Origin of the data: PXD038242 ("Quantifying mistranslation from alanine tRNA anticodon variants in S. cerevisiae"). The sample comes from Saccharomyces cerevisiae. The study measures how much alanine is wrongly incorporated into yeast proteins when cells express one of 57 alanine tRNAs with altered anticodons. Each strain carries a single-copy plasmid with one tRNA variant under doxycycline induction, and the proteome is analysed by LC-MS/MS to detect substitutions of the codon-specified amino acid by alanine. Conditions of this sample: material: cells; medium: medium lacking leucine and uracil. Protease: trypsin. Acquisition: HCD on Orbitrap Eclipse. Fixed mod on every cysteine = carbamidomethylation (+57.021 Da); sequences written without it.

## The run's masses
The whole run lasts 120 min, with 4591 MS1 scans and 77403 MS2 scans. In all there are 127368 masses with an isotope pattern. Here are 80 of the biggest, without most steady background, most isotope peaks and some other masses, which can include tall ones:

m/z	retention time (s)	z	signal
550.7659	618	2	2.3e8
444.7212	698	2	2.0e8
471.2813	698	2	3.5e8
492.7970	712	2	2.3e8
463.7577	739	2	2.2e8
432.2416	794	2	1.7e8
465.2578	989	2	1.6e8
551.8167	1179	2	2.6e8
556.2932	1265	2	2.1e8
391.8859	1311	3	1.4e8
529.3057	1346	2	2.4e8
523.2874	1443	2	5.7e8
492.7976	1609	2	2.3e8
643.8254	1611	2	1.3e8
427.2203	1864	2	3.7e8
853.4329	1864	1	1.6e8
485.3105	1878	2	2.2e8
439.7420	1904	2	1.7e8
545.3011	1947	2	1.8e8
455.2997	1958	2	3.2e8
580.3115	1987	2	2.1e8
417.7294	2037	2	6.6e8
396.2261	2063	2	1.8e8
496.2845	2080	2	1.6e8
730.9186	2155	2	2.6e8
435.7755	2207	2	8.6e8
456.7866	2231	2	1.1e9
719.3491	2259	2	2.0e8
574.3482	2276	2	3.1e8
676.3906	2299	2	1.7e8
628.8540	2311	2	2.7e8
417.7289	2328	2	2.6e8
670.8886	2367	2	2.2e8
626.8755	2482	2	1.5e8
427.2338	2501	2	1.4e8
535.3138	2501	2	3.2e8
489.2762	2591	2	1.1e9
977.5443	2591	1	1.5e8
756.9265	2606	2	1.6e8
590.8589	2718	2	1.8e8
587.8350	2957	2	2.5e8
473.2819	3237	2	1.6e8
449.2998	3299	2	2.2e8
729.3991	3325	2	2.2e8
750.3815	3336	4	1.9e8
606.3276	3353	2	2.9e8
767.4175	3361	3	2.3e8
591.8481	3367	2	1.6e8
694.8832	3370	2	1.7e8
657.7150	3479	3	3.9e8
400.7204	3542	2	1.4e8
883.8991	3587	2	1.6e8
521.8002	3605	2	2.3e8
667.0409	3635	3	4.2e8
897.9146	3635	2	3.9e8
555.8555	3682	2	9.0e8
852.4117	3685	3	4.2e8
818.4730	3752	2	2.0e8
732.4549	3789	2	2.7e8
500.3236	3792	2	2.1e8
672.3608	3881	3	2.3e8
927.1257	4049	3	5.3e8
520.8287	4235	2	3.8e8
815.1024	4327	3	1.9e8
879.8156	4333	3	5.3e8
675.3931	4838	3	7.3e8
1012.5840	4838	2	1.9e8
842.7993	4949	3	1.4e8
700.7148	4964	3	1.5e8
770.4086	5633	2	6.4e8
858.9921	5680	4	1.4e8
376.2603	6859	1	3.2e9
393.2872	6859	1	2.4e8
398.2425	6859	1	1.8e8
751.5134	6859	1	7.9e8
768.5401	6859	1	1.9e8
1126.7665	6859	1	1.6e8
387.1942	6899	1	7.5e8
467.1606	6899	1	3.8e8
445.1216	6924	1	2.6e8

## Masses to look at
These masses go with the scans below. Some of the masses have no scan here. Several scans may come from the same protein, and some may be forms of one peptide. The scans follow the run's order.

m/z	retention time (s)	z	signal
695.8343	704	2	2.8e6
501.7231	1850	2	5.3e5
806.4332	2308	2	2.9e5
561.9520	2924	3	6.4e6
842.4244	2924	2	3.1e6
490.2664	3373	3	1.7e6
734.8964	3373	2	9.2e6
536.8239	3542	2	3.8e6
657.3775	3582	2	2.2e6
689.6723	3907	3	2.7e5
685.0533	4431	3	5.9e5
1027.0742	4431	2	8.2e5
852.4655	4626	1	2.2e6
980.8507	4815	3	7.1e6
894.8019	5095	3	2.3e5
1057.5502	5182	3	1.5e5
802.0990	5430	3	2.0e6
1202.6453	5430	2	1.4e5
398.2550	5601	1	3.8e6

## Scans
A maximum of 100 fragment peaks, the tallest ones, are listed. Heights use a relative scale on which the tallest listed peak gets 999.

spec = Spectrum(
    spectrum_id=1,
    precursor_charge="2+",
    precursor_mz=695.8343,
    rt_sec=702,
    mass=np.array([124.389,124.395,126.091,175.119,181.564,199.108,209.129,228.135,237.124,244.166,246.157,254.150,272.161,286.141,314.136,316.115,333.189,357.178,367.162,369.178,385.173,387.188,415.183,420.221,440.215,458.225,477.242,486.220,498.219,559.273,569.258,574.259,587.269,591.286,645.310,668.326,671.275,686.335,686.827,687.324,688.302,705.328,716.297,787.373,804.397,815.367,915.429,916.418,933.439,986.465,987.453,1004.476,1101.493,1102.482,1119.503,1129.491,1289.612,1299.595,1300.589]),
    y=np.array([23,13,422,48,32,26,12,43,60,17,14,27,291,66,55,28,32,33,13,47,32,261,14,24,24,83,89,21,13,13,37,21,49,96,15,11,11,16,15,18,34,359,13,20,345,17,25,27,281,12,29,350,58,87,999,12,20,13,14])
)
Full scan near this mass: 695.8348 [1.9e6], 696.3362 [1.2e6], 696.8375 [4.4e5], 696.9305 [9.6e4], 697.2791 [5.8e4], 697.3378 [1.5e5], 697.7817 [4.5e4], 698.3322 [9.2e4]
Shortlist:
#1 TK[Acetyl]DAEVNNGSSAR (0.99)
Protein: Heat shock protein STI1 (STI1, P15705)
Fragment ions:
- 126.091: Imm-K(ac)-NH3
- 175.119: y1+
- 244.166: a2+
- 246.157: y2+
- 254.150: b2-H2O+
- 272.161: b2+
- 286.141: internal-K[Acetyl]D
- 316.115: internal-DAE
- 333.189: y3+
- 357.178: internal-K[Acetyl]DA
- 369.178: b3-H2O+
- 387.188: b3+
- 415.183: internal-DAEV
- 420.221: y4+
- 440.215: b4-H2O+
- 458.225: b4+
- 477.242: y5+
- 486.220: internal-K[Acetyl]DAE
- 559.273: a5+
- 569.258: b5-H2O+
- 574.259: y6-NH3+
- 587.269: b5+
- 591.286: y6+
- 645.310: y12++
- 668.326: b6-H2O+
- 686.335: b6+
- 686.827: parent-H2O++
- 687.324: parent-NH3++
- 688.302: y7-NH3+
- 705.328: y7+
- 787.373: y8-NH3+
- 804.397: y8+
- 915.429: y9-H2O+
- 916.418: y9-NH3+
- 933.439: y9+
- 986.465: y10-H2O+
- 987.453: y10-NH3+
- 1004.476: y10+
- 1101.493: y11-H2O+
- 1102.482: y11-NH3+
- 1119.503: y11+
- 1289.612: y12+

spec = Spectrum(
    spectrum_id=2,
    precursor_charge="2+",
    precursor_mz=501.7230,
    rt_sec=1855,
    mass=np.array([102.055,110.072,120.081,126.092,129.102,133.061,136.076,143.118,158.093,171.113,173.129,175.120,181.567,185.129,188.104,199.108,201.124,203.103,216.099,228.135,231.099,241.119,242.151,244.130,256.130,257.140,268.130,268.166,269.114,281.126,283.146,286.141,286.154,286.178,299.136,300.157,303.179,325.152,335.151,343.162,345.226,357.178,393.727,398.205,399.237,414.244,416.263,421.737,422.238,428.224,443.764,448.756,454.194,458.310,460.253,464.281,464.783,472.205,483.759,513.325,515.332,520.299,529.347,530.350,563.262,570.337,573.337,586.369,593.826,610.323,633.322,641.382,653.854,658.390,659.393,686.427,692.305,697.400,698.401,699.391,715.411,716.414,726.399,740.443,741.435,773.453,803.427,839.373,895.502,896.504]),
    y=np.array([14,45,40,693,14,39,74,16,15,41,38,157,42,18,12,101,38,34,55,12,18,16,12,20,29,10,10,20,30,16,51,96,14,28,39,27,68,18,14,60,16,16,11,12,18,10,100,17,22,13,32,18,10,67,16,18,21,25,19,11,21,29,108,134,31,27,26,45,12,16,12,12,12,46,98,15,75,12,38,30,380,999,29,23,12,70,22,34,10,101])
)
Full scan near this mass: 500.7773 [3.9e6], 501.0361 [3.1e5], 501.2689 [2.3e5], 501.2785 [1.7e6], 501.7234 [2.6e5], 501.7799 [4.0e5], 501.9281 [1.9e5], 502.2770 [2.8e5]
Shortlist:
#1 YFEVECR (0.90)
Protein: Glutamate decarboxylase (GAD1, Q04792)
Fragment ions:
- 102.055: Imm-E
- 120.081: Imm-F
- 136.076: Imm-Y
- 158.093: y1-NH3+
- 175.120: y1+
- 283.146: a2+
- 335.151: y2+
- 563.262: y4+
- 692.305: y5+
- 839.373: y6+

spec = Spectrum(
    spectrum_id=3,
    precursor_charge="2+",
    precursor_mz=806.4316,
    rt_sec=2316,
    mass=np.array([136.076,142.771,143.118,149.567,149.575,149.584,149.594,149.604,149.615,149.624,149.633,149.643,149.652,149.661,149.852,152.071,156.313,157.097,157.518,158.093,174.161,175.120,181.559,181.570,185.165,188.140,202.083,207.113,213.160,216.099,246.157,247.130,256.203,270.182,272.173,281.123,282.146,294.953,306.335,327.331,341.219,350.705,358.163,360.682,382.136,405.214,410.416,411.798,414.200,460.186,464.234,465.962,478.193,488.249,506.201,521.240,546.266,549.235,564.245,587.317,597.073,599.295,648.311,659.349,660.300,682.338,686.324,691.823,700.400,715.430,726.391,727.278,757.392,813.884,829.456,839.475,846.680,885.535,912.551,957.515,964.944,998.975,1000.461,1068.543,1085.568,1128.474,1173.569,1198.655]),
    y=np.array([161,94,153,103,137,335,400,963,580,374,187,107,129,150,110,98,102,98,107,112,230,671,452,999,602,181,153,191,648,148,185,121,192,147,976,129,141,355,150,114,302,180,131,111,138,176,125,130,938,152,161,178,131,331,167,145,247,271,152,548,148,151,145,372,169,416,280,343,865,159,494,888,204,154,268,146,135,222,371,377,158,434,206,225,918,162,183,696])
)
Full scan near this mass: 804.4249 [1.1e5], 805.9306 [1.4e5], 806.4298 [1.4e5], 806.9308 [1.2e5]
Shortlist:
#1 NEK[Acetyl]IQQK[Acetyl]LQNER (0.90)
Protein: Pre-mRNA-processing protein PRP40 (PRP40, P33203)
Fragment ions:
- 143.118: Imm-K(ac)
- 158.093: y1-NH3+
- 175.120: y1+
- 216.099: a2+
- 414.200: b3+
- 546.266: y4+
- 659.349: y5+
- 829.456: y6+
- 957.515: y7+
- 1068.543: y8-NH3+
- 1085.568: y8+
- 1198.655: y9+

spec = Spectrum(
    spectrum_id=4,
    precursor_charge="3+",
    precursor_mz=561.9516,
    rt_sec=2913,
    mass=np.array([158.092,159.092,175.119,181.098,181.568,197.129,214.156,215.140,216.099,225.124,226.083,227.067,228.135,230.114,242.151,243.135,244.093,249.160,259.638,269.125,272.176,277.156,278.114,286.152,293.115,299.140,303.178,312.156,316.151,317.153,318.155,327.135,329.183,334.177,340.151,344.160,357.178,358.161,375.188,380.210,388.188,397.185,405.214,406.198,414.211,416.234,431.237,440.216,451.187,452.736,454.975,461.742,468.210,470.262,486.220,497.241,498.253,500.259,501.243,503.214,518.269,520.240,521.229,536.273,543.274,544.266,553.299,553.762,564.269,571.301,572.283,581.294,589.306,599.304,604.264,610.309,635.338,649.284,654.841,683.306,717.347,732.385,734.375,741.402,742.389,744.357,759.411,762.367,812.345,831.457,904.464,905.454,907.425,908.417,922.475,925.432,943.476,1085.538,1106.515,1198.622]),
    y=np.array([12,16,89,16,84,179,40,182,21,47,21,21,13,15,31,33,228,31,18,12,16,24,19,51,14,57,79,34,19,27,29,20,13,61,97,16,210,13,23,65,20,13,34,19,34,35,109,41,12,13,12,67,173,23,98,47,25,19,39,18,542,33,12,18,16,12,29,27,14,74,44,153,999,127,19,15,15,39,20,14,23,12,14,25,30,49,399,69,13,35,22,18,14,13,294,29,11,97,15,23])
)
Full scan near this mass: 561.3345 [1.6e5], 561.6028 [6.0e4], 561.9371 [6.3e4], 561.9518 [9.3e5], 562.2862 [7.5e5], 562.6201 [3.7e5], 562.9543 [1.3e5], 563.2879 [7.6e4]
Shortlist:
#1 EIDQLYYK[Acetyl]ASQQR (0.99)
Protein: Heat shock protein STI1 (STI1, P15705)
Fragment ions:
- 158.092: y1-NH3+
- 175.119: y1+
- 214.156: internal-QL-CO
- 215.140: a2+
- 216.099: internal-SQ
- 225.124: b2-H2O+
- 242.151: internal-QL
- 243.135: b2+
- 244.093: internal-DQ
- 249.160: internal-LY-CO
- 259.638: y4++
- 277.156: internal-LY
- 286.152: y2-NH3+
- 299.140: internal-YY-CO
- 303.178: y2+
- 327.135: internal-YY
- 329.183: internal-K[Acetyl]AS
- 334.177: internal-YK[Acetyl]
- 340.151: b3-H2O+
- 357.178: internal-IDQ
- 358.161: b3+
- 380.210: y6++
- 405.214: internal-QLY
- 414.211: y3-NH3+
- 431.237: y3+
- 440.216: internal-LYY
- 452.736: y7-H2O++
- 461.742: y7++
- 468.210: b4-H2O+
- 470.262: internal-IDQL
- 486.220: b4+
- 497.241: internal-YYK[Acetyl]
- 500.259: y4-H2O+
- 501.243: y4-NH3+
- 518.269: y4+
- 520.240: internal-DQLY
- 543.274: y8++
- 571.301: y5-H2O+
- 572.283: y5-NH3+
- 581.294: b5-H2O+
- 589.306: y5+
- 599.304: b5+
- 654.841: y10-H2O++
- 734.375: a6+
- 741.402: y6-H2O+
- 742.389: y6-NH3+
- 744.357: b6-H2O+
- 759.411: y6+
- 762.367: b6+
- 904.464: y7-H2O+
- 905.454: y7-NH3+
- 907.425: b7-H2O+
- 922.475: y7+
- 925.432: b7+
- 1085.538: y8+
- 1198.622: y9+

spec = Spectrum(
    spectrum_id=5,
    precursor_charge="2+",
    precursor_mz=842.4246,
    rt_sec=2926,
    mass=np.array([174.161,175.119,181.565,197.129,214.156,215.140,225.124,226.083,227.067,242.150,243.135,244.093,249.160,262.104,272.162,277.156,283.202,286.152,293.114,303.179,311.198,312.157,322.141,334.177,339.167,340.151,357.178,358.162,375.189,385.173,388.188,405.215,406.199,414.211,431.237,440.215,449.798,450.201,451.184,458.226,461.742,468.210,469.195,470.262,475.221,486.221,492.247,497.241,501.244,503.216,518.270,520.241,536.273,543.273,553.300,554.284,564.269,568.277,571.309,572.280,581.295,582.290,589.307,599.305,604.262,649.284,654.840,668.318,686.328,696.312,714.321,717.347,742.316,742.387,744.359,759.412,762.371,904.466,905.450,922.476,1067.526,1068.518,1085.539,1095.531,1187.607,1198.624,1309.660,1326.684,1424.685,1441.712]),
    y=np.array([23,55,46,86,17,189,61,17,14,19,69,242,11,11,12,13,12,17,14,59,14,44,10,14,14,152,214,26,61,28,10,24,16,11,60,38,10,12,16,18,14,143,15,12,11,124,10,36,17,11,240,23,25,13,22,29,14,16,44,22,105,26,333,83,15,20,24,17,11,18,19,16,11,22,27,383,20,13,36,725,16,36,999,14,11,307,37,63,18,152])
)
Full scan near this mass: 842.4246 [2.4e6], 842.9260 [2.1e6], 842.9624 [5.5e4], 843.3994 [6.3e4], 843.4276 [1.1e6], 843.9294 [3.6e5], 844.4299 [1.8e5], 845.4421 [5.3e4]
Same neutral mass as scan 4, in a different charge state and at about the same time. Shared peaks include that scan's y4+, y5+, y6+, y7+, y7++, y8+, y8++ and y9+.
Shortlist:
#1 EIDQLYYK[Acetyl]ASQQR (0.99)
Protein: Heat shock protein STI1 (STI1, P15705)
Fragment ions:
- 175.119: y1+
- 214.156: internal-QL-CO
- 215.140: a2+
- 225.124: b2-H2O+
- 242.150: internal-QL
- 243.135: b2+
- 244.093: internal-DQ
- 249.160: internal-LY-CO
- 277.156: internal-LY
- 286.152: y2-NH3+
- 303.179: y2+
- 334.177: internal-YK[Acetyl]
- 340.151: b3-H2O+
- 357.178: internal-IDQ
- 358.162: b3+
- 405.215: internal-QLY
- 414.211: y3-NH3+
- 431.237: y3+
- 458.226: a4+
- 461.742: y7++
- 468.210: b4-H2O+
- 469.195: b4-NH3+
- 470.262: internal-IDQL
- 486.221: b4+
- 492.247: internal-YK[Acetyl]AS
- 497.241: internal-YYK[Acetyl]
- 501.244: y4-NH3+
- 518.270: y4+
- 520.241: internal-DQLY
- 543.273: y8++
- 568.277: internal-QLYY
- 571.309: a5+
- 572.280: y5-NH3+
- 581.295: b5-H2O+
- 589.307: y5+
- 599.305: b5+
- 654.840: y10-H2O++
- 742.387: y6-NH3+
- 744.359: b6-H2O+
- 759.412: y6+
- 762.371: b6+
- 904.466: y7-H2O+
- 905.450: y7-NH3+
- 922.476: y7+
- 1067.526: y8-H2O+
- 1068.518: y8-NH3+
- 1085.539: y8+
- 1095.531: b8+
- 1198.624: y9+
- 1309.660: y10-NH3+
- 1326.684: y10+
- 1424.685: y11-NH3+
- 1441.712: y11+

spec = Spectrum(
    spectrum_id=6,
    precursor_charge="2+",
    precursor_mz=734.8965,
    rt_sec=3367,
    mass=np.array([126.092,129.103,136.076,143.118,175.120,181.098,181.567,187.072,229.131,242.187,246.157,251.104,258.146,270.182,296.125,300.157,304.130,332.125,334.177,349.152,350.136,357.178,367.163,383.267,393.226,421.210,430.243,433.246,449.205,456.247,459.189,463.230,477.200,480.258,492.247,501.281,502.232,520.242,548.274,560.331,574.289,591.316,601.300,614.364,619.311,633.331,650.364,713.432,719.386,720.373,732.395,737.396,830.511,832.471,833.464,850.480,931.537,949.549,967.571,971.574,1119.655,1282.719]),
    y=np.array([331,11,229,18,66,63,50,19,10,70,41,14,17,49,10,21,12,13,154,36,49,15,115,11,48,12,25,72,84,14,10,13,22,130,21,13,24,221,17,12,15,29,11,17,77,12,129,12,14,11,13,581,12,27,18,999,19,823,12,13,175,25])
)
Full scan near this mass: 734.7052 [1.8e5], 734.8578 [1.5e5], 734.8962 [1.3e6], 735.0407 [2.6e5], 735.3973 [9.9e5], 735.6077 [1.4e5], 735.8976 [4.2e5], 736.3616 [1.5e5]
Shortlist:
#1 ADYK[Acetyl]VISK[Acetyl]SFAR (0.90)
Protein: Heat shock protein STI1 (STI1, P15705)
Fragment ions:
- 126.092: Imm-K(ac)-NH3
- 136.076: Imm-Y
- 143.118: Imm-K(ac)
- 175.120: y1+
- 187.072: b2+
- 229.131: y2-NH3+
- 242.187: internal-K[Acetyl]V-CO
- 246.157: y2+
- 258.146: internal-SK[Acetyl]
- 270.182: internal-K[Acetyl]V
- 332.125: b3-H2O+
- 334.177: internal-YK[Acetyl]
- 350.136: b3+
- 383.267: internal-K[Acetyl]VI
- 393.226: y3+
- 433.246: internal-YK[Acetyl]V
- 449.205: internal-DYK[Acetyl]
- 463.230: y4-NH3+
- 480.258: y4+
- 492.247: a4+
- 502.232: b4-H2O+
- 520.242: b4+
- 548.274: internal-DYK[Acetyl]V
- 560.331: y9++
- 591.316: a5+
- 601.300: b5-H2O+
- 619.311: b5+
- 633.331: y5-NH3+
- 650.364: y5+
- 719.386: y6-H2O+
- 720.373: y6-NH3+
- 732.395: b6+
- 737.396: y6+
- 832.471: y7-H2O+
- 850.480: y7+
- 931.537: y8-H2O+
- 949.549: y8+
- 1119.655: y9+
- 1282.719: y10+

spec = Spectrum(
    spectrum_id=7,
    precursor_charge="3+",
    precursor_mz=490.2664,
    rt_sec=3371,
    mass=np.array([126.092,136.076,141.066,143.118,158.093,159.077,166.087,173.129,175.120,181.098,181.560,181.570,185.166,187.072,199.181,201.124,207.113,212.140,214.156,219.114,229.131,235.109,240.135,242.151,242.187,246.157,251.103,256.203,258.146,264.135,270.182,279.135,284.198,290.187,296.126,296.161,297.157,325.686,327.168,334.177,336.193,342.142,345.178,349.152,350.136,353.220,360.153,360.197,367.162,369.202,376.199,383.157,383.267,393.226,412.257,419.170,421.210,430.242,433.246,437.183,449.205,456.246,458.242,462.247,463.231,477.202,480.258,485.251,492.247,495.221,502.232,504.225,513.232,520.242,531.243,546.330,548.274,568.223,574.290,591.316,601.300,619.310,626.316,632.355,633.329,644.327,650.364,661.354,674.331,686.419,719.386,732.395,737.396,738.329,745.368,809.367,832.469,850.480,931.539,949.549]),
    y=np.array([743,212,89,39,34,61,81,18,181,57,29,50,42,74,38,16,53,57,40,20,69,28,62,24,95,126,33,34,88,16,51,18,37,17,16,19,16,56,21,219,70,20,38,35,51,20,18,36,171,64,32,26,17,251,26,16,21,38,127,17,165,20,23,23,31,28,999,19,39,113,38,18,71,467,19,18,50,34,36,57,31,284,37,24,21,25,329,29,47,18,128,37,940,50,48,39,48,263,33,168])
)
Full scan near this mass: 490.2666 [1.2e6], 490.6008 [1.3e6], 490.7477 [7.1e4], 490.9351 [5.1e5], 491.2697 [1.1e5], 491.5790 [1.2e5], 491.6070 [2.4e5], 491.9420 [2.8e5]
The same neutral mass as scan 6, at another charge and at about the same time. Shared peaks include that scan's y1+, y2+, y3+, y4+, y5+, y6+, y7+ and y8+.
Shortlist:
#1 ADYK[Acetyl]VISK[Acetyl]SFAR (0.90)
Protein: Heat shock protein STI1 (STI1, P15705)
Fragment ions:
- 126.092: Imm-K(ac)-NH3
- 136.076: Imm-Y
- 143.118: Imm-K(ac)
- 158.093: y1-NH3+
- 159.077: a2+
- 173.129: internal-IS-CO
- 175.120: y1+
- 187.072: b2+
- 201.124: internal-IS
- 207.113: internal-SF-CO
- 219.114: internal-FA
- 229.131: y2-NH3+
- 235.109: internal-SF
- 240.135: internal-SK[Acetyl]-H2O
- 242.187: internal-K[Acetyl]V-CO
- 246.157: y2+
- 258.146: internal-SK[Acetyl]
- 270.182: internal-K[Acetyl]V
- 325.686: y5++
- 327.168: internal-SK[Acetyl]S-H2O
- 334.177: internal-YK[Acetyl]
- 345.178: internal-SK[Acetyl]S
- 350.136: b3+
- 360.197: y6-H2O++
- 369.202: y6++
- 376.199: y3-NH3+
- 383.267: internal-K[Acetyl]VI
- 393.226: y3+
- 433.246: internal-YK[Acetyl]V
- 449.205: internal-DYK[Acetyl]
- 462.247: y4-H2O+
- 463.231: y4-NH3+
- 480.258: y4+
- 492.247: a4+
- 502.232: b4-H2O+
- 520.242: b4+
- 546.330: internal-YK[Acetyl]VI
- 548.274: internal-DYK[Acetyl]V
- 591.316: a5+
- 601.300: b5-H2O+
- 619.310: b5+
- 632.355: y5-H2O+
- 650.364: y5+
- 719.386: y6-H2O+
- 732.395: b6+
- 737.396: y6+
- 832.469: y7-H2O+
- 850.480: y7+
- 931.539: y8-H2O+
- 949.549: y8+

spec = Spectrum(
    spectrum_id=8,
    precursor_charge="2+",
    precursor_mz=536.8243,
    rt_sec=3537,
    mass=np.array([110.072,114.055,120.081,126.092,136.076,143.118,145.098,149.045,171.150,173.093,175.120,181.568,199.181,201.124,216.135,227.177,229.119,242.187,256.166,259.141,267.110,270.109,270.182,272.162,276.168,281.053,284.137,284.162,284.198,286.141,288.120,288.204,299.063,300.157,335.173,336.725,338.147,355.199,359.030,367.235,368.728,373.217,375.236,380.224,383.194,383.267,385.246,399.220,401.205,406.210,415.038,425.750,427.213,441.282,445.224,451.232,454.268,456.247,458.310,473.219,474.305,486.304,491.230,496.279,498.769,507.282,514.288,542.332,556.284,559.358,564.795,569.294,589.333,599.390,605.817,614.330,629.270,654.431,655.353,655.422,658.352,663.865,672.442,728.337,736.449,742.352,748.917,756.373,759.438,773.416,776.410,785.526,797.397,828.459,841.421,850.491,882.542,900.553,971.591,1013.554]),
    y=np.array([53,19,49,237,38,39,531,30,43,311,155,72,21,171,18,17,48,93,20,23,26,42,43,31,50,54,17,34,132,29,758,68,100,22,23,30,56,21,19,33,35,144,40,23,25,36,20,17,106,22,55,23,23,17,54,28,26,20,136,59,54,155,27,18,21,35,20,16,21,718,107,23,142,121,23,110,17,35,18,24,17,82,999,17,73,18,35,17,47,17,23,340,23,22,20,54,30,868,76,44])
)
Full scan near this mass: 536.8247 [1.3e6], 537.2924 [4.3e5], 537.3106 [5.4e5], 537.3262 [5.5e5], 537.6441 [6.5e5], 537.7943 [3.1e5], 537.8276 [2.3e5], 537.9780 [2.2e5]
Shortlist:
#1 TADILTK[Acetyl]LR (0.99)
Protein: Heat shock protein STI1 (STI1, P15705)
Fragment ions:
- 126.092: Imm-K(ac)-NH3
- 143.118: Imm-K(ac)
- 145.098: a2+
- 173.093: b2+
- 175.120: y1+
- 199.181: internal-IL-CO
- 201.124: internal-DI-CO
- 227.177: internal-IL
- 229.119: internal-DI
- 270.109: b3-H2O+
- 272.162: internal-TK[Acetyl]
- 284.198: internal-K[Acetyl]L
- 288.120: b3+
- 288.204: y2+
- 300.157: internal-ADI
- 336.725: y5++
- 367.235: internal-LTK[Acetyl]-H2O
- 383.194: b4-H2O+
- 385.246: internal-LTK[Acetyl]
- 401.205: b4+
- 441.282: y3-NH3+
- 458.310: y3+
- 486.304: y8++
- 496.279: b5-H2O+
- 514.288: b5+
- 542.332: y4-NH3+
- 559.358: y4+
- 654.431: y5-H2O+
- 655.422: y5-NH3+
- 672.442: y5+
- 785.526: y6+
- 882.542: y7-H2O+
- 900.553: y7+
- 971.591: y8+

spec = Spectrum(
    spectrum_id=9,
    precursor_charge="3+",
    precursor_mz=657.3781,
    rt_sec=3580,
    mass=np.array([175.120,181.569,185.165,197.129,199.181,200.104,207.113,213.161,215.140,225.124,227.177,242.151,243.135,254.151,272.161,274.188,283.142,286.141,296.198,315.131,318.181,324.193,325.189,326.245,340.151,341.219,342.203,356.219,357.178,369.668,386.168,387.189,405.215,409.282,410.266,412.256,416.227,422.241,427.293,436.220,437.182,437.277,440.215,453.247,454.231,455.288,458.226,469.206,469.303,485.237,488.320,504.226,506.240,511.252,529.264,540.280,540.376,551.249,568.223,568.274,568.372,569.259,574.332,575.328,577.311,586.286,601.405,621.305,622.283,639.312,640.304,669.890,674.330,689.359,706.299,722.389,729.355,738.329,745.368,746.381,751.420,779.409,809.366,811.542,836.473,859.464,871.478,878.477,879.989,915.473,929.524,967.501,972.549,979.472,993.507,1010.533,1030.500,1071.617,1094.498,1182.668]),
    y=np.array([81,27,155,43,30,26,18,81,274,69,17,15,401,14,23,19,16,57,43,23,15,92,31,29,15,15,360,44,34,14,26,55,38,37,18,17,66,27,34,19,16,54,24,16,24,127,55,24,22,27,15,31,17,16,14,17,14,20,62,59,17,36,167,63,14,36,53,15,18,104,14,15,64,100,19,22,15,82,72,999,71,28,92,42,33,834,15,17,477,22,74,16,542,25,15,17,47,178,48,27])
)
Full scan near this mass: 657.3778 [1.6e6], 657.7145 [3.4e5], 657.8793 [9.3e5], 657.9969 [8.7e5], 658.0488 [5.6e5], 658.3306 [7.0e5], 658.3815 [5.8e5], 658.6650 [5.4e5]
Shortlist: unknown

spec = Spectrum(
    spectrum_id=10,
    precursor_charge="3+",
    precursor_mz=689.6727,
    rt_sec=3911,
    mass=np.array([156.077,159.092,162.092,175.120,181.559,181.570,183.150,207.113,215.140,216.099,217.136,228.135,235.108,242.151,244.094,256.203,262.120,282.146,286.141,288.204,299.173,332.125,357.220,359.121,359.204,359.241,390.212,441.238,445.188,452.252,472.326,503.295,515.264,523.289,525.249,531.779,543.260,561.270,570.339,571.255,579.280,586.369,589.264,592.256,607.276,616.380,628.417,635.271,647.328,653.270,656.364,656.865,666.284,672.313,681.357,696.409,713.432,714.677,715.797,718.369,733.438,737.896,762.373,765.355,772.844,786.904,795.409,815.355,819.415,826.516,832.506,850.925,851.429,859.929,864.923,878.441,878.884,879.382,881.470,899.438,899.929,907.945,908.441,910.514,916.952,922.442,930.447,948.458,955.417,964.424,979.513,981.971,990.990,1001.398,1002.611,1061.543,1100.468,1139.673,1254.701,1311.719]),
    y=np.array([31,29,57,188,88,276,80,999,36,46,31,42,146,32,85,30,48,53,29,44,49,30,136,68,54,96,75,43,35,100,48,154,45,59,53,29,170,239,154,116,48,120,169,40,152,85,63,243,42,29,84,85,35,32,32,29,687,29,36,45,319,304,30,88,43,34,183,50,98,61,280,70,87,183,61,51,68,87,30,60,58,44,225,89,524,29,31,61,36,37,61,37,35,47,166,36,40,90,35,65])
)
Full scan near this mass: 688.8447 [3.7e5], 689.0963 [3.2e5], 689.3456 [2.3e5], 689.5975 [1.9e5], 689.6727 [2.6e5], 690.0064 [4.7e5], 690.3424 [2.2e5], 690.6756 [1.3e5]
Shortlist:
#1 SFNEDYGDHK[Acetyl]VFNLALR (0.99)
Protein: Poly(A) polymerase (PAP1, P29468)
Fragment ions:
- 175.120: y1+
- 207.113: a2+
- 216.099: internal-NE-CO
- 228.135: internal-NL
- 235.108: b2+
- 244.094: internal-NE
- 262.120: internal-FN
- 288.204: y2+
- 299.173: internal-NLA
- 332.125: b3-NH3+
- 359.121: internal-NED
- 359.241: y3+
- 472.326: y4+
- 570.339: y9++
- 586.369: y5+
- 656.364: y11++
- 656.865: y11++ iso1
- 733.438: y6+
- 737.896: y12++
- 786.904: y13-NH3++
- 795.409: y13++
- 832.506: y7+
- 850.925: y14-H2O++
- 851.429: y14-H2O++ iso1
- 859.929: y14++
- 907.945: y15-H2O++
- 908.441: y15-NH3++
- 916.952: y15++
- 981.971: y16-NH3++
- 1002.611: y8+
- 1139.673: y9+
- 1254.701: y10+
- 1311.719: y11+

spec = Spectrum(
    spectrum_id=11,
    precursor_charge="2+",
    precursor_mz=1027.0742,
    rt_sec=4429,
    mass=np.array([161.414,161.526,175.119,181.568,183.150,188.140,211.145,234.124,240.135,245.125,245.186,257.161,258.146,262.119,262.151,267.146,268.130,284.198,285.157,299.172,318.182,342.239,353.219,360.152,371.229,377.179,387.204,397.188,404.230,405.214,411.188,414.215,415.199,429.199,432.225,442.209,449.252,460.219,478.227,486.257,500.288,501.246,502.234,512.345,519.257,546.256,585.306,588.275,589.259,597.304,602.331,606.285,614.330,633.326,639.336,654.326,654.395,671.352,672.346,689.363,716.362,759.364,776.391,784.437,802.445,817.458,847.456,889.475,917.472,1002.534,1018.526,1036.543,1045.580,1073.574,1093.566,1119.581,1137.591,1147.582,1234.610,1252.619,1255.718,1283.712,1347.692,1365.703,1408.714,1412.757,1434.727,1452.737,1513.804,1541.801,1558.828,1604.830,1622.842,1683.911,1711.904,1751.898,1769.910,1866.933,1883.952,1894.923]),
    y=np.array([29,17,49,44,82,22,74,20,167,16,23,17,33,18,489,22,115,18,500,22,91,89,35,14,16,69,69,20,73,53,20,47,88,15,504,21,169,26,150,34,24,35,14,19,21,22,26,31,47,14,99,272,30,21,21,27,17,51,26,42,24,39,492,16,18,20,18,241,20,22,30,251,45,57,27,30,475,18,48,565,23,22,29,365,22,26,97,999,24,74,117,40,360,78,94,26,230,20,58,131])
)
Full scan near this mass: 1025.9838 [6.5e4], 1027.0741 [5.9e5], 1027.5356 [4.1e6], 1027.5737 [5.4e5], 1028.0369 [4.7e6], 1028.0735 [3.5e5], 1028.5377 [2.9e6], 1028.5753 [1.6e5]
Shortlist:
#1 SRPTVIYANAPIEEK[Acetyl]PLI (0.90)
Protein: Protein PUN1 (PUN1, Q06991)
Fragment ions:
- 245.186: y2+
- 342.239: y3+
- 512.345: y4+
- 654.395: b6+
- 817.458: b7+
- 847.456: b15-H2O++
- 1002.534: b9+
- 1045.580: a10+
- 1073.574: b10+
- 1255.718: a12+
- 1283.712: b12+
- 1412.757: b13+
- 1513.804: a14+
- 1541.801: b14+
- 1683.911: a15+
- 1711.904: b15+

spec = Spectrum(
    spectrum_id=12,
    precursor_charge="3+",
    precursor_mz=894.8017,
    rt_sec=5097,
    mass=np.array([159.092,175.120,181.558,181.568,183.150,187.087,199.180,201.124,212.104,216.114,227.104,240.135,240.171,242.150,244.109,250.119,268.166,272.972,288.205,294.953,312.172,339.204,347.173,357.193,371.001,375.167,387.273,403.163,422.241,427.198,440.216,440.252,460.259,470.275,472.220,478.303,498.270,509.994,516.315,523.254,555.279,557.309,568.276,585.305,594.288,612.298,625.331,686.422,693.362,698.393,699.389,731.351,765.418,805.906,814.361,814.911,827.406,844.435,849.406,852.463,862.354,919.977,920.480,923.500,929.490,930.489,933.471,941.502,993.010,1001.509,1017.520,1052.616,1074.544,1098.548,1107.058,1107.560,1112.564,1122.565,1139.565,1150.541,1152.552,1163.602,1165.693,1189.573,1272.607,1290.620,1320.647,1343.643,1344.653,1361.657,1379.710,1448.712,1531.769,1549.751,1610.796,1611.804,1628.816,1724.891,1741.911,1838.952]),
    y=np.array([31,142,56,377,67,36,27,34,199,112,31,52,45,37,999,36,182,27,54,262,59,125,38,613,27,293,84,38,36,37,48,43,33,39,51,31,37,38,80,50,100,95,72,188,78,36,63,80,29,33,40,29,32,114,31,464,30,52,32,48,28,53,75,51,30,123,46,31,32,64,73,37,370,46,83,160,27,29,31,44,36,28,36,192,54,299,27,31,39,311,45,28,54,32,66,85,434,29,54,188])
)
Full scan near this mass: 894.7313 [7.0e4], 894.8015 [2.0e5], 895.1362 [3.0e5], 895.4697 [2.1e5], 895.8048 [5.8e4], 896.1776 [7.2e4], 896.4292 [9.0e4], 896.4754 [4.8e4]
Shortlist:
#1 GWIIPNYPLPK[Acetyl]ATDGSDEK[Acetyl]EVLR (0.90)
Protein: Glutamate decarboxylase (GAD1, Q04792)
Fragment ions:
- 159.092: Imm-W
- 175.120: y1+
- 212.104: internal-PN
- 216.114: a2+
- 240.171: internal-PK[Acetyl]-CO
- 242.150: internal-K[Acetyl]A
- 244.109: b2+
- 268.166: internal-PK[Acetyl]
- 288.205: y2+
- 339.204: internal-PK[Acetyl]A
- 357.193: b3+
- 375.167: internal-PNY
- 387.273: y3+
- 440.252: internal-PK[Acetyl]AT
- 470.275: b4+
- 472.220: internal-PNYP
- 478.303: internal-PLPK[Acetyl]
- 516.315: y4+
- 555.279: internal-PK[Acetyl]ATD
- 585.305: internal-PNYPL
- 612.298: internal-PK[Acetyl]ATDG
- 686.422: y5+
- 805.906: y14-H2O++
- 814.911: y14++
- 827.406: b7-NH3+
- 844.435: b7+
- 919.977: y16++
- 920.480: y16++ iso1
- 930.489: y7+
- 1001.509: y17++
- 1017.520: y8+
- 1074.544: y9+
- 1098.548: y19-NH3++
- 1107.058: y19++
- 1107.560: y19++ iso1
- 1139.565: b20-H2O++
- 1163.602: y20++
- 1189.573: y10+
- 1272.607: y11-H2O+
- 1290.620: y11+
- 1343.643: y12-H2O+
- 1344.653: y12-H2O+ iso1
- 1361.657: y12+
- 1531.769: y13+
- 1610.796: y14-H2O+
- 1611.804: y14-NH3+
- 1628.816: y14+
- 1741.911: y15+
- 1838.952: y16+

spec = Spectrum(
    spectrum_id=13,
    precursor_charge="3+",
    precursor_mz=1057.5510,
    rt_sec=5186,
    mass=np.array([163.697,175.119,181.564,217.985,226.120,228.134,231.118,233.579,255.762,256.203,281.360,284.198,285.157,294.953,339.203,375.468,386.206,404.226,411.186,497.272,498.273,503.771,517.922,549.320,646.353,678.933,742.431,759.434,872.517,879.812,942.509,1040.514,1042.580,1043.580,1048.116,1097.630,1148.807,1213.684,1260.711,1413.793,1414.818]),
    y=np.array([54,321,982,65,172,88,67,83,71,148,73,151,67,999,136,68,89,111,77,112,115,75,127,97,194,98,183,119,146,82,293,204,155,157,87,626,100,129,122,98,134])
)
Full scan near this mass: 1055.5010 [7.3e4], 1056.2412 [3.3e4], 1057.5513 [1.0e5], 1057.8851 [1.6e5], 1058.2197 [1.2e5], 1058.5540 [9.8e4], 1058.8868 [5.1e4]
Shortlist:
#1 K[Acetyl]LIDENLTK[Acetyl]NLADNDEYPQLIELTQR (0.40)
Protein: Glutamate decarboxylase (GAD1, Q04792), if the peptide is right
Fragment ions:
- 175.119: y1+
- 256.203: a2+
- 284.198: b2+
- 339.203: internal-PQL
- 386.206: internal-TK[Acetyl]N
- 404.226: y3+
- 549.320: y9++
- 646.353: y5+
- 759.434: y6+
- 872.517: y7+
- 1097.630: y9+

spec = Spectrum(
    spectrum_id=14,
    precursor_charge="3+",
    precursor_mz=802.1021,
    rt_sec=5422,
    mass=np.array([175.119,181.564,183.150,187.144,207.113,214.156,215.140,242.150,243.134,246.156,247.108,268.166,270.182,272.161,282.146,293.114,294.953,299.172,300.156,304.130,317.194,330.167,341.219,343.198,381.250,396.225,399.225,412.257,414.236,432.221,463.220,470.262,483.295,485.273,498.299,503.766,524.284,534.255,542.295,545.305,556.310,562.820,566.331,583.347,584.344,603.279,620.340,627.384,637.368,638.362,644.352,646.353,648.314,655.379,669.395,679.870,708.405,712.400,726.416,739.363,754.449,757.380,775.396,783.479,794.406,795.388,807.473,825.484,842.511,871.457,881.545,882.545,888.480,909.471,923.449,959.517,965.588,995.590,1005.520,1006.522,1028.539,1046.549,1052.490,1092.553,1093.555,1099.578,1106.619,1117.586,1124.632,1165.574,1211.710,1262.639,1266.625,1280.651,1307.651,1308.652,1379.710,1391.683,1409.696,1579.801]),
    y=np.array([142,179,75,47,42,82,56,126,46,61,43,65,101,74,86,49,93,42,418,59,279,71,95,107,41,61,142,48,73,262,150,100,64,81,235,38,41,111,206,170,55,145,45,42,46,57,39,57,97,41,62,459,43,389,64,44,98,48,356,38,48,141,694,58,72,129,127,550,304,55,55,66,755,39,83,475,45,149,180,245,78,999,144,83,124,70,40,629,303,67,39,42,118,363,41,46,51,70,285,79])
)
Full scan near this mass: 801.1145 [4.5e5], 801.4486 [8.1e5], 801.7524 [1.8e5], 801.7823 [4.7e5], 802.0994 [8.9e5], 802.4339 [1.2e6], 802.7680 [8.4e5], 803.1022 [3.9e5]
Shortlist:
#1 K[Acetyl]ATAQIAVK[Acetyl]EYASALETLDAAR (0.75)
#2 [Acetyl]-KATAQIAVK[Acetyl]EYASALETLDAAR (0.15)
Protein: Heat shock protein STI1 (STI1, P15705)
Fragment ions (best match):
- 175.119: y1+
- 187.144: internal-TL-CO
- 214.156: a2+
- 215.140: internal-TL
- 242.150: b2+
- 243.134: internal-LE
- 246.156: y2+
- 270.182: internal-VK[Acetyl]
- 272.161: internal-SAL
- 282.146: internal-K[Acetyl]E-H2O
- 293.114: internal-EY
- 300.156: internal-K[Acetyl]E
- 317.194: y3+
- 330.167: internal-TLD
- 341.219: internal-AVK[Acetyl]
- 343.198: b3+
- 396.225: b4-H2O+
- 399.225: internal-VK[Acetyl]E
- 412.257: internal-QIAV
- 414.236: b4+
- 432.221: y4+
- 463.220: internal-K[Acetyl]EY
- 470.262: internal-AVK[Acetyl]E
- 498.299: b9++
- 524.284: b5-H2O+
- 534.255: internal-K[Acetyl]EYA
- 542.295: b5+
- 545.305: y5+
- 562.820: b10++
- 627.384: a6+
- 637.368: b6-H2O+
- 644.352: b11++
- 646.353: y6+
- 655.379: b6+
- 679.870: b12++
- 708.405: b7-H2O+
- 726.416: b7+
- 757.380: y7-H2O+
- 775.396: y7+
- 807.473: b8-H2O+
- 825.484: b8+
- 871.457: y8-NH3+
- 888.480: y8+
- 959.517: y9+
- 995.590: b9+
- 1028.539: y10-H2O+
- 1046.549: y10+
- 1099.578: y11-H2O+
- 1106.619: b10-H2O+
- 1117.586: y11+
- 1124.632: b10+
- 1262.639: y12-H2O+
- 1280.651: y12+
- 1391.683: y13-H2O+
- 1409.696: y13+
- 1579.801: y14+

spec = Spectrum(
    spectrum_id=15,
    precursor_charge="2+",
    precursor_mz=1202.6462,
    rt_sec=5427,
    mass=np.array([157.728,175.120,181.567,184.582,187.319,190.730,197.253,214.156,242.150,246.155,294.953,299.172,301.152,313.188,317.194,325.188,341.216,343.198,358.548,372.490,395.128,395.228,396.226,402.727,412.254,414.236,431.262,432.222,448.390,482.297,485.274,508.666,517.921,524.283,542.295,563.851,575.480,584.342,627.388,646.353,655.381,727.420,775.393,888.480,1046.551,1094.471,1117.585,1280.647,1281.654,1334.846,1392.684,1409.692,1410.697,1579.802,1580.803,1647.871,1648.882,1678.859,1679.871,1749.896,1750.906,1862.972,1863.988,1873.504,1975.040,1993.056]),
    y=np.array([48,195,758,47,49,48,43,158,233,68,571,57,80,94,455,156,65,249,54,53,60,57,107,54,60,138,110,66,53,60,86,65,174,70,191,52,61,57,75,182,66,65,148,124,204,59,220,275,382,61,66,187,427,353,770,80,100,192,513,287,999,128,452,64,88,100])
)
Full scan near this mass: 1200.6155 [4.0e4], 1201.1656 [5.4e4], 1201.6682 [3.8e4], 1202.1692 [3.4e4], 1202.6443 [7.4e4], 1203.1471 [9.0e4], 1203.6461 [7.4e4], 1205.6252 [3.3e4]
Shortlist:
#1 K[Acetyl]ATAQIAVK[Acetyl]EYASALETLDAAR (0.90)
Protein: Heat shock protein STI1 (STI1, P15705)
Fragment ions:
- 175.120: y1+
- 214.156: a2+
- 242.150: b2+
- 246.155: y2+
- 301.152: internal-TAQ
- 313.188: internal-AQI
- 317.194: y3+
- 325.188: b3-H2O+
- 341.216: internal-AVK[Acetyl]
- 343.198: b3+
- 396.226: b4-H2O+
- 412.254: internal-QIAV
- 414.236: b4+
- 432.222: y4+
- 524.283: b5-H2O+
- 542.295: b5+
- 646.353: y6+
- 655.381: b6+
- 775.393: y7+
- 888.480: y8+
- 1046.551: y10+
- 1117.585: y11+
- 1280.647: y12+
- 1281.654: y12+ iso1
- 1409.692: y13+
- 1579.802: y14+
- 1678.859: y15+
- 1749.896: y16+
- 1862.972: y17+

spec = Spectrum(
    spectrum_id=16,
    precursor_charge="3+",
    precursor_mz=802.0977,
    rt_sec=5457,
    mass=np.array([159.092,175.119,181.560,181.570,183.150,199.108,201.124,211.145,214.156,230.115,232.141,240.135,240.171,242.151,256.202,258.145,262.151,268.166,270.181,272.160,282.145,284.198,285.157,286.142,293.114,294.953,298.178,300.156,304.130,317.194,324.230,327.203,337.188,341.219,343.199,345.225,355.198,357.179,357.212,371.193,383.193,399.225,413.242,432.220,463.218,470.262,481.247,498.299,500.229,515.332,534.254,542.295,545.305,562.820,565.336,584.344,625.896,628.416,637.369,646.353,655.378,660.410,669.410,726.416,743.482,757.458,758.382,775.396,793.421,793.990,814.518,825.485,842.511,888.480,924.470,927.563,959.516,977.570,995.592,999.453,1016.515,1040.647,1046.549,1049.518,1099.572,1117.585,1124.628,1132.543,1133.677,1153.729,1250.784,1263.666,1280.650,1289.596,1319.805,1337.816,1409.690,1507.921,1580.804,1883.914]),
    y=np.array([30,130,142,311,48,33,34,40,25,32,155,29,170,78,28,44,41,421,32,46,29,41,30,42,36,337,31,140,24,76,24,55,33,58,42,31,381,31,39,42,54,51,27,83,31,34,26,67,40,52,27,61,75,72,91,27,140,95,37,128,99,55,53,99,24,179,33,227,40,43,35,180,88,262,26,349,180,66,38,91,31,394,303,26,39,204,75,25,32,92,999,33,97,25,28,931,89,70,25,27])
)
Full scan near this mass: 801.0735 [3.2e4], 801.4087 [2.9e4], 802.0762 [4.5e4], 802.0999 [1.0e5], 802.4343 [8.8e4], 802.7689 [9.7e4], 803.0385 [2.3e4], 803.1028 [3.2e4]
The same neutral mass as scan 15, in a different charge state. Shared peaks include that scan's y4+, y6+, y7+, y8+, y10+, y11+, y12+ and y13+.
Shortlist:
#1 K[Acetyl]ATAQIAVK[Acetyl]EYASALETLDAAR (0.90)
Protein: Heat shock protein STI1 (STI1, P15705)
Fragment ions:
- 175.119: y1+
- 199.108: b4-NH3++
- 214.156: a2+
- 230.115: internal-ASA
- 242.151: b2+
- 272.160: internal-SAL
- 284.198: internal-IAV
- 300.156: internal-LDA
- 317.194: y3+
- 341.219: internal-AVK[Acetyl]
- 343.199: b3+
- 355.198: b7-NH3++
- 371.193: internal-LDAA
- 399.225: internal-VK[Acetyl]E
- 413.242: b8++
- 432.220: y4+
- 463.218: internal-K[Acetyl]EY
- 470.262: internal-AVK[Acetyl]E
- 498.299: b9++
- 534.254: internal-K[Acetyl]EYA
- 542.295: b5+
- 545.305: y5+
- 562.820: b10++
- 637.369: b6-H2O+
- 646.353: y6+
- 655.378: b6+
- 726.416: b7+
- 775.396: y7+
- 825.485: b8+
- 888.480: y8+
- 959.516: y9+
- 977.570: b9-H2O+
- 995.592: b9+
- 1046.549: y10+
- 1099.572: y11-H2O+
- 1117.585: y11+
- 1124.628: b10+
- 1280.650: y12+
- 1409.690: y13+

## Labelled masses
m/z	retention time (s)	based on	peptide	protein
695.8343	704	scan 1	TK[Acetyl]DAEVNNGSSAR	STI1
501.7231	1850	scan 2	YFEVECR	GAD1
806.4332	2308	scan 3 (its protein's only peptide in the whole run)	NEK[Acetyl]IQQK[Acetyl]LQNER	PRP40 (rests on one peptide)
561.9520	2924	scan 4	EIDQLYYK[Acetyl]ASQQR	STI1
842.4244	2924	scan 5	EIDQLYYK[Acetyl]ASQQR	STI1
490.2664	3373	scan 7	ADYK[Acetyl]VISK[Acetyl]SFAR	STI1
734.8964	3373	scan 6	ADYK[Acetyl]VISK[Acetyl]SFAR	STI1
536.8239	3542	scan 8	TADILTK[Acetyl]LR	STI1
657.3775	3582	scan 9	unknown	-
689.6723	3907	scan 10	SFNEDYGDHK[Acetyl]VFNLALR	PAP1
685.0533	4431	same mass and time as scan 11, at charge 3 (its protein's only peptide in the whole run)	SRPTVIYANAPIEEK[Acetyl]PLI	PUN1 (rests on one peptide)
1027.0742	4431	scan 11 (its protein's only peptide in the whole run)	SRPTVIYANAPIEEK[Acetyl]PLI	PUN1 (rests on one peptide)
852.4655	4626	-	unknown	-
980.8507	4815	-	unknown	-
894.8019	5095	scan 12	GWIIPNYPLPK[Acetyl]ATDGSDEK[Acetyl]EVLR	GAD1
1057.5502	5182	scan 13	K[Acetyl]LIDENLTK[Acetyl]NLADNDEYPQLIELTQR (only a guess)	GAD1, if the peptide is right
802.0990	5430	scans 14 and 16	K[Acetyl]ATAQIAVK[Acetyl]EYASALETLDAAR	STI1
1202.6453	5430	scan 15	K[Acetyl]ATAQIAVK[Acetyl]EYASALETLDAAR	STI1
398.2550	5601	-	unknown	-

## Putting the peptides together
- Scans 1, 4, 5, 6, 7, 8, 14, 15 and 16: 5 peptides of Heat shock protein STI1 (STI1, P15705). These scans cover residues 330-341, 368-376 and 470-517 of its 589 residues.
- Scans 2 and 12: 2 peptides of Glutamate decarboxylase (GAD1, Q04792). These scans cover residues 201-207 and 473-495 of its 585 residues. Scan 13 may belong here too.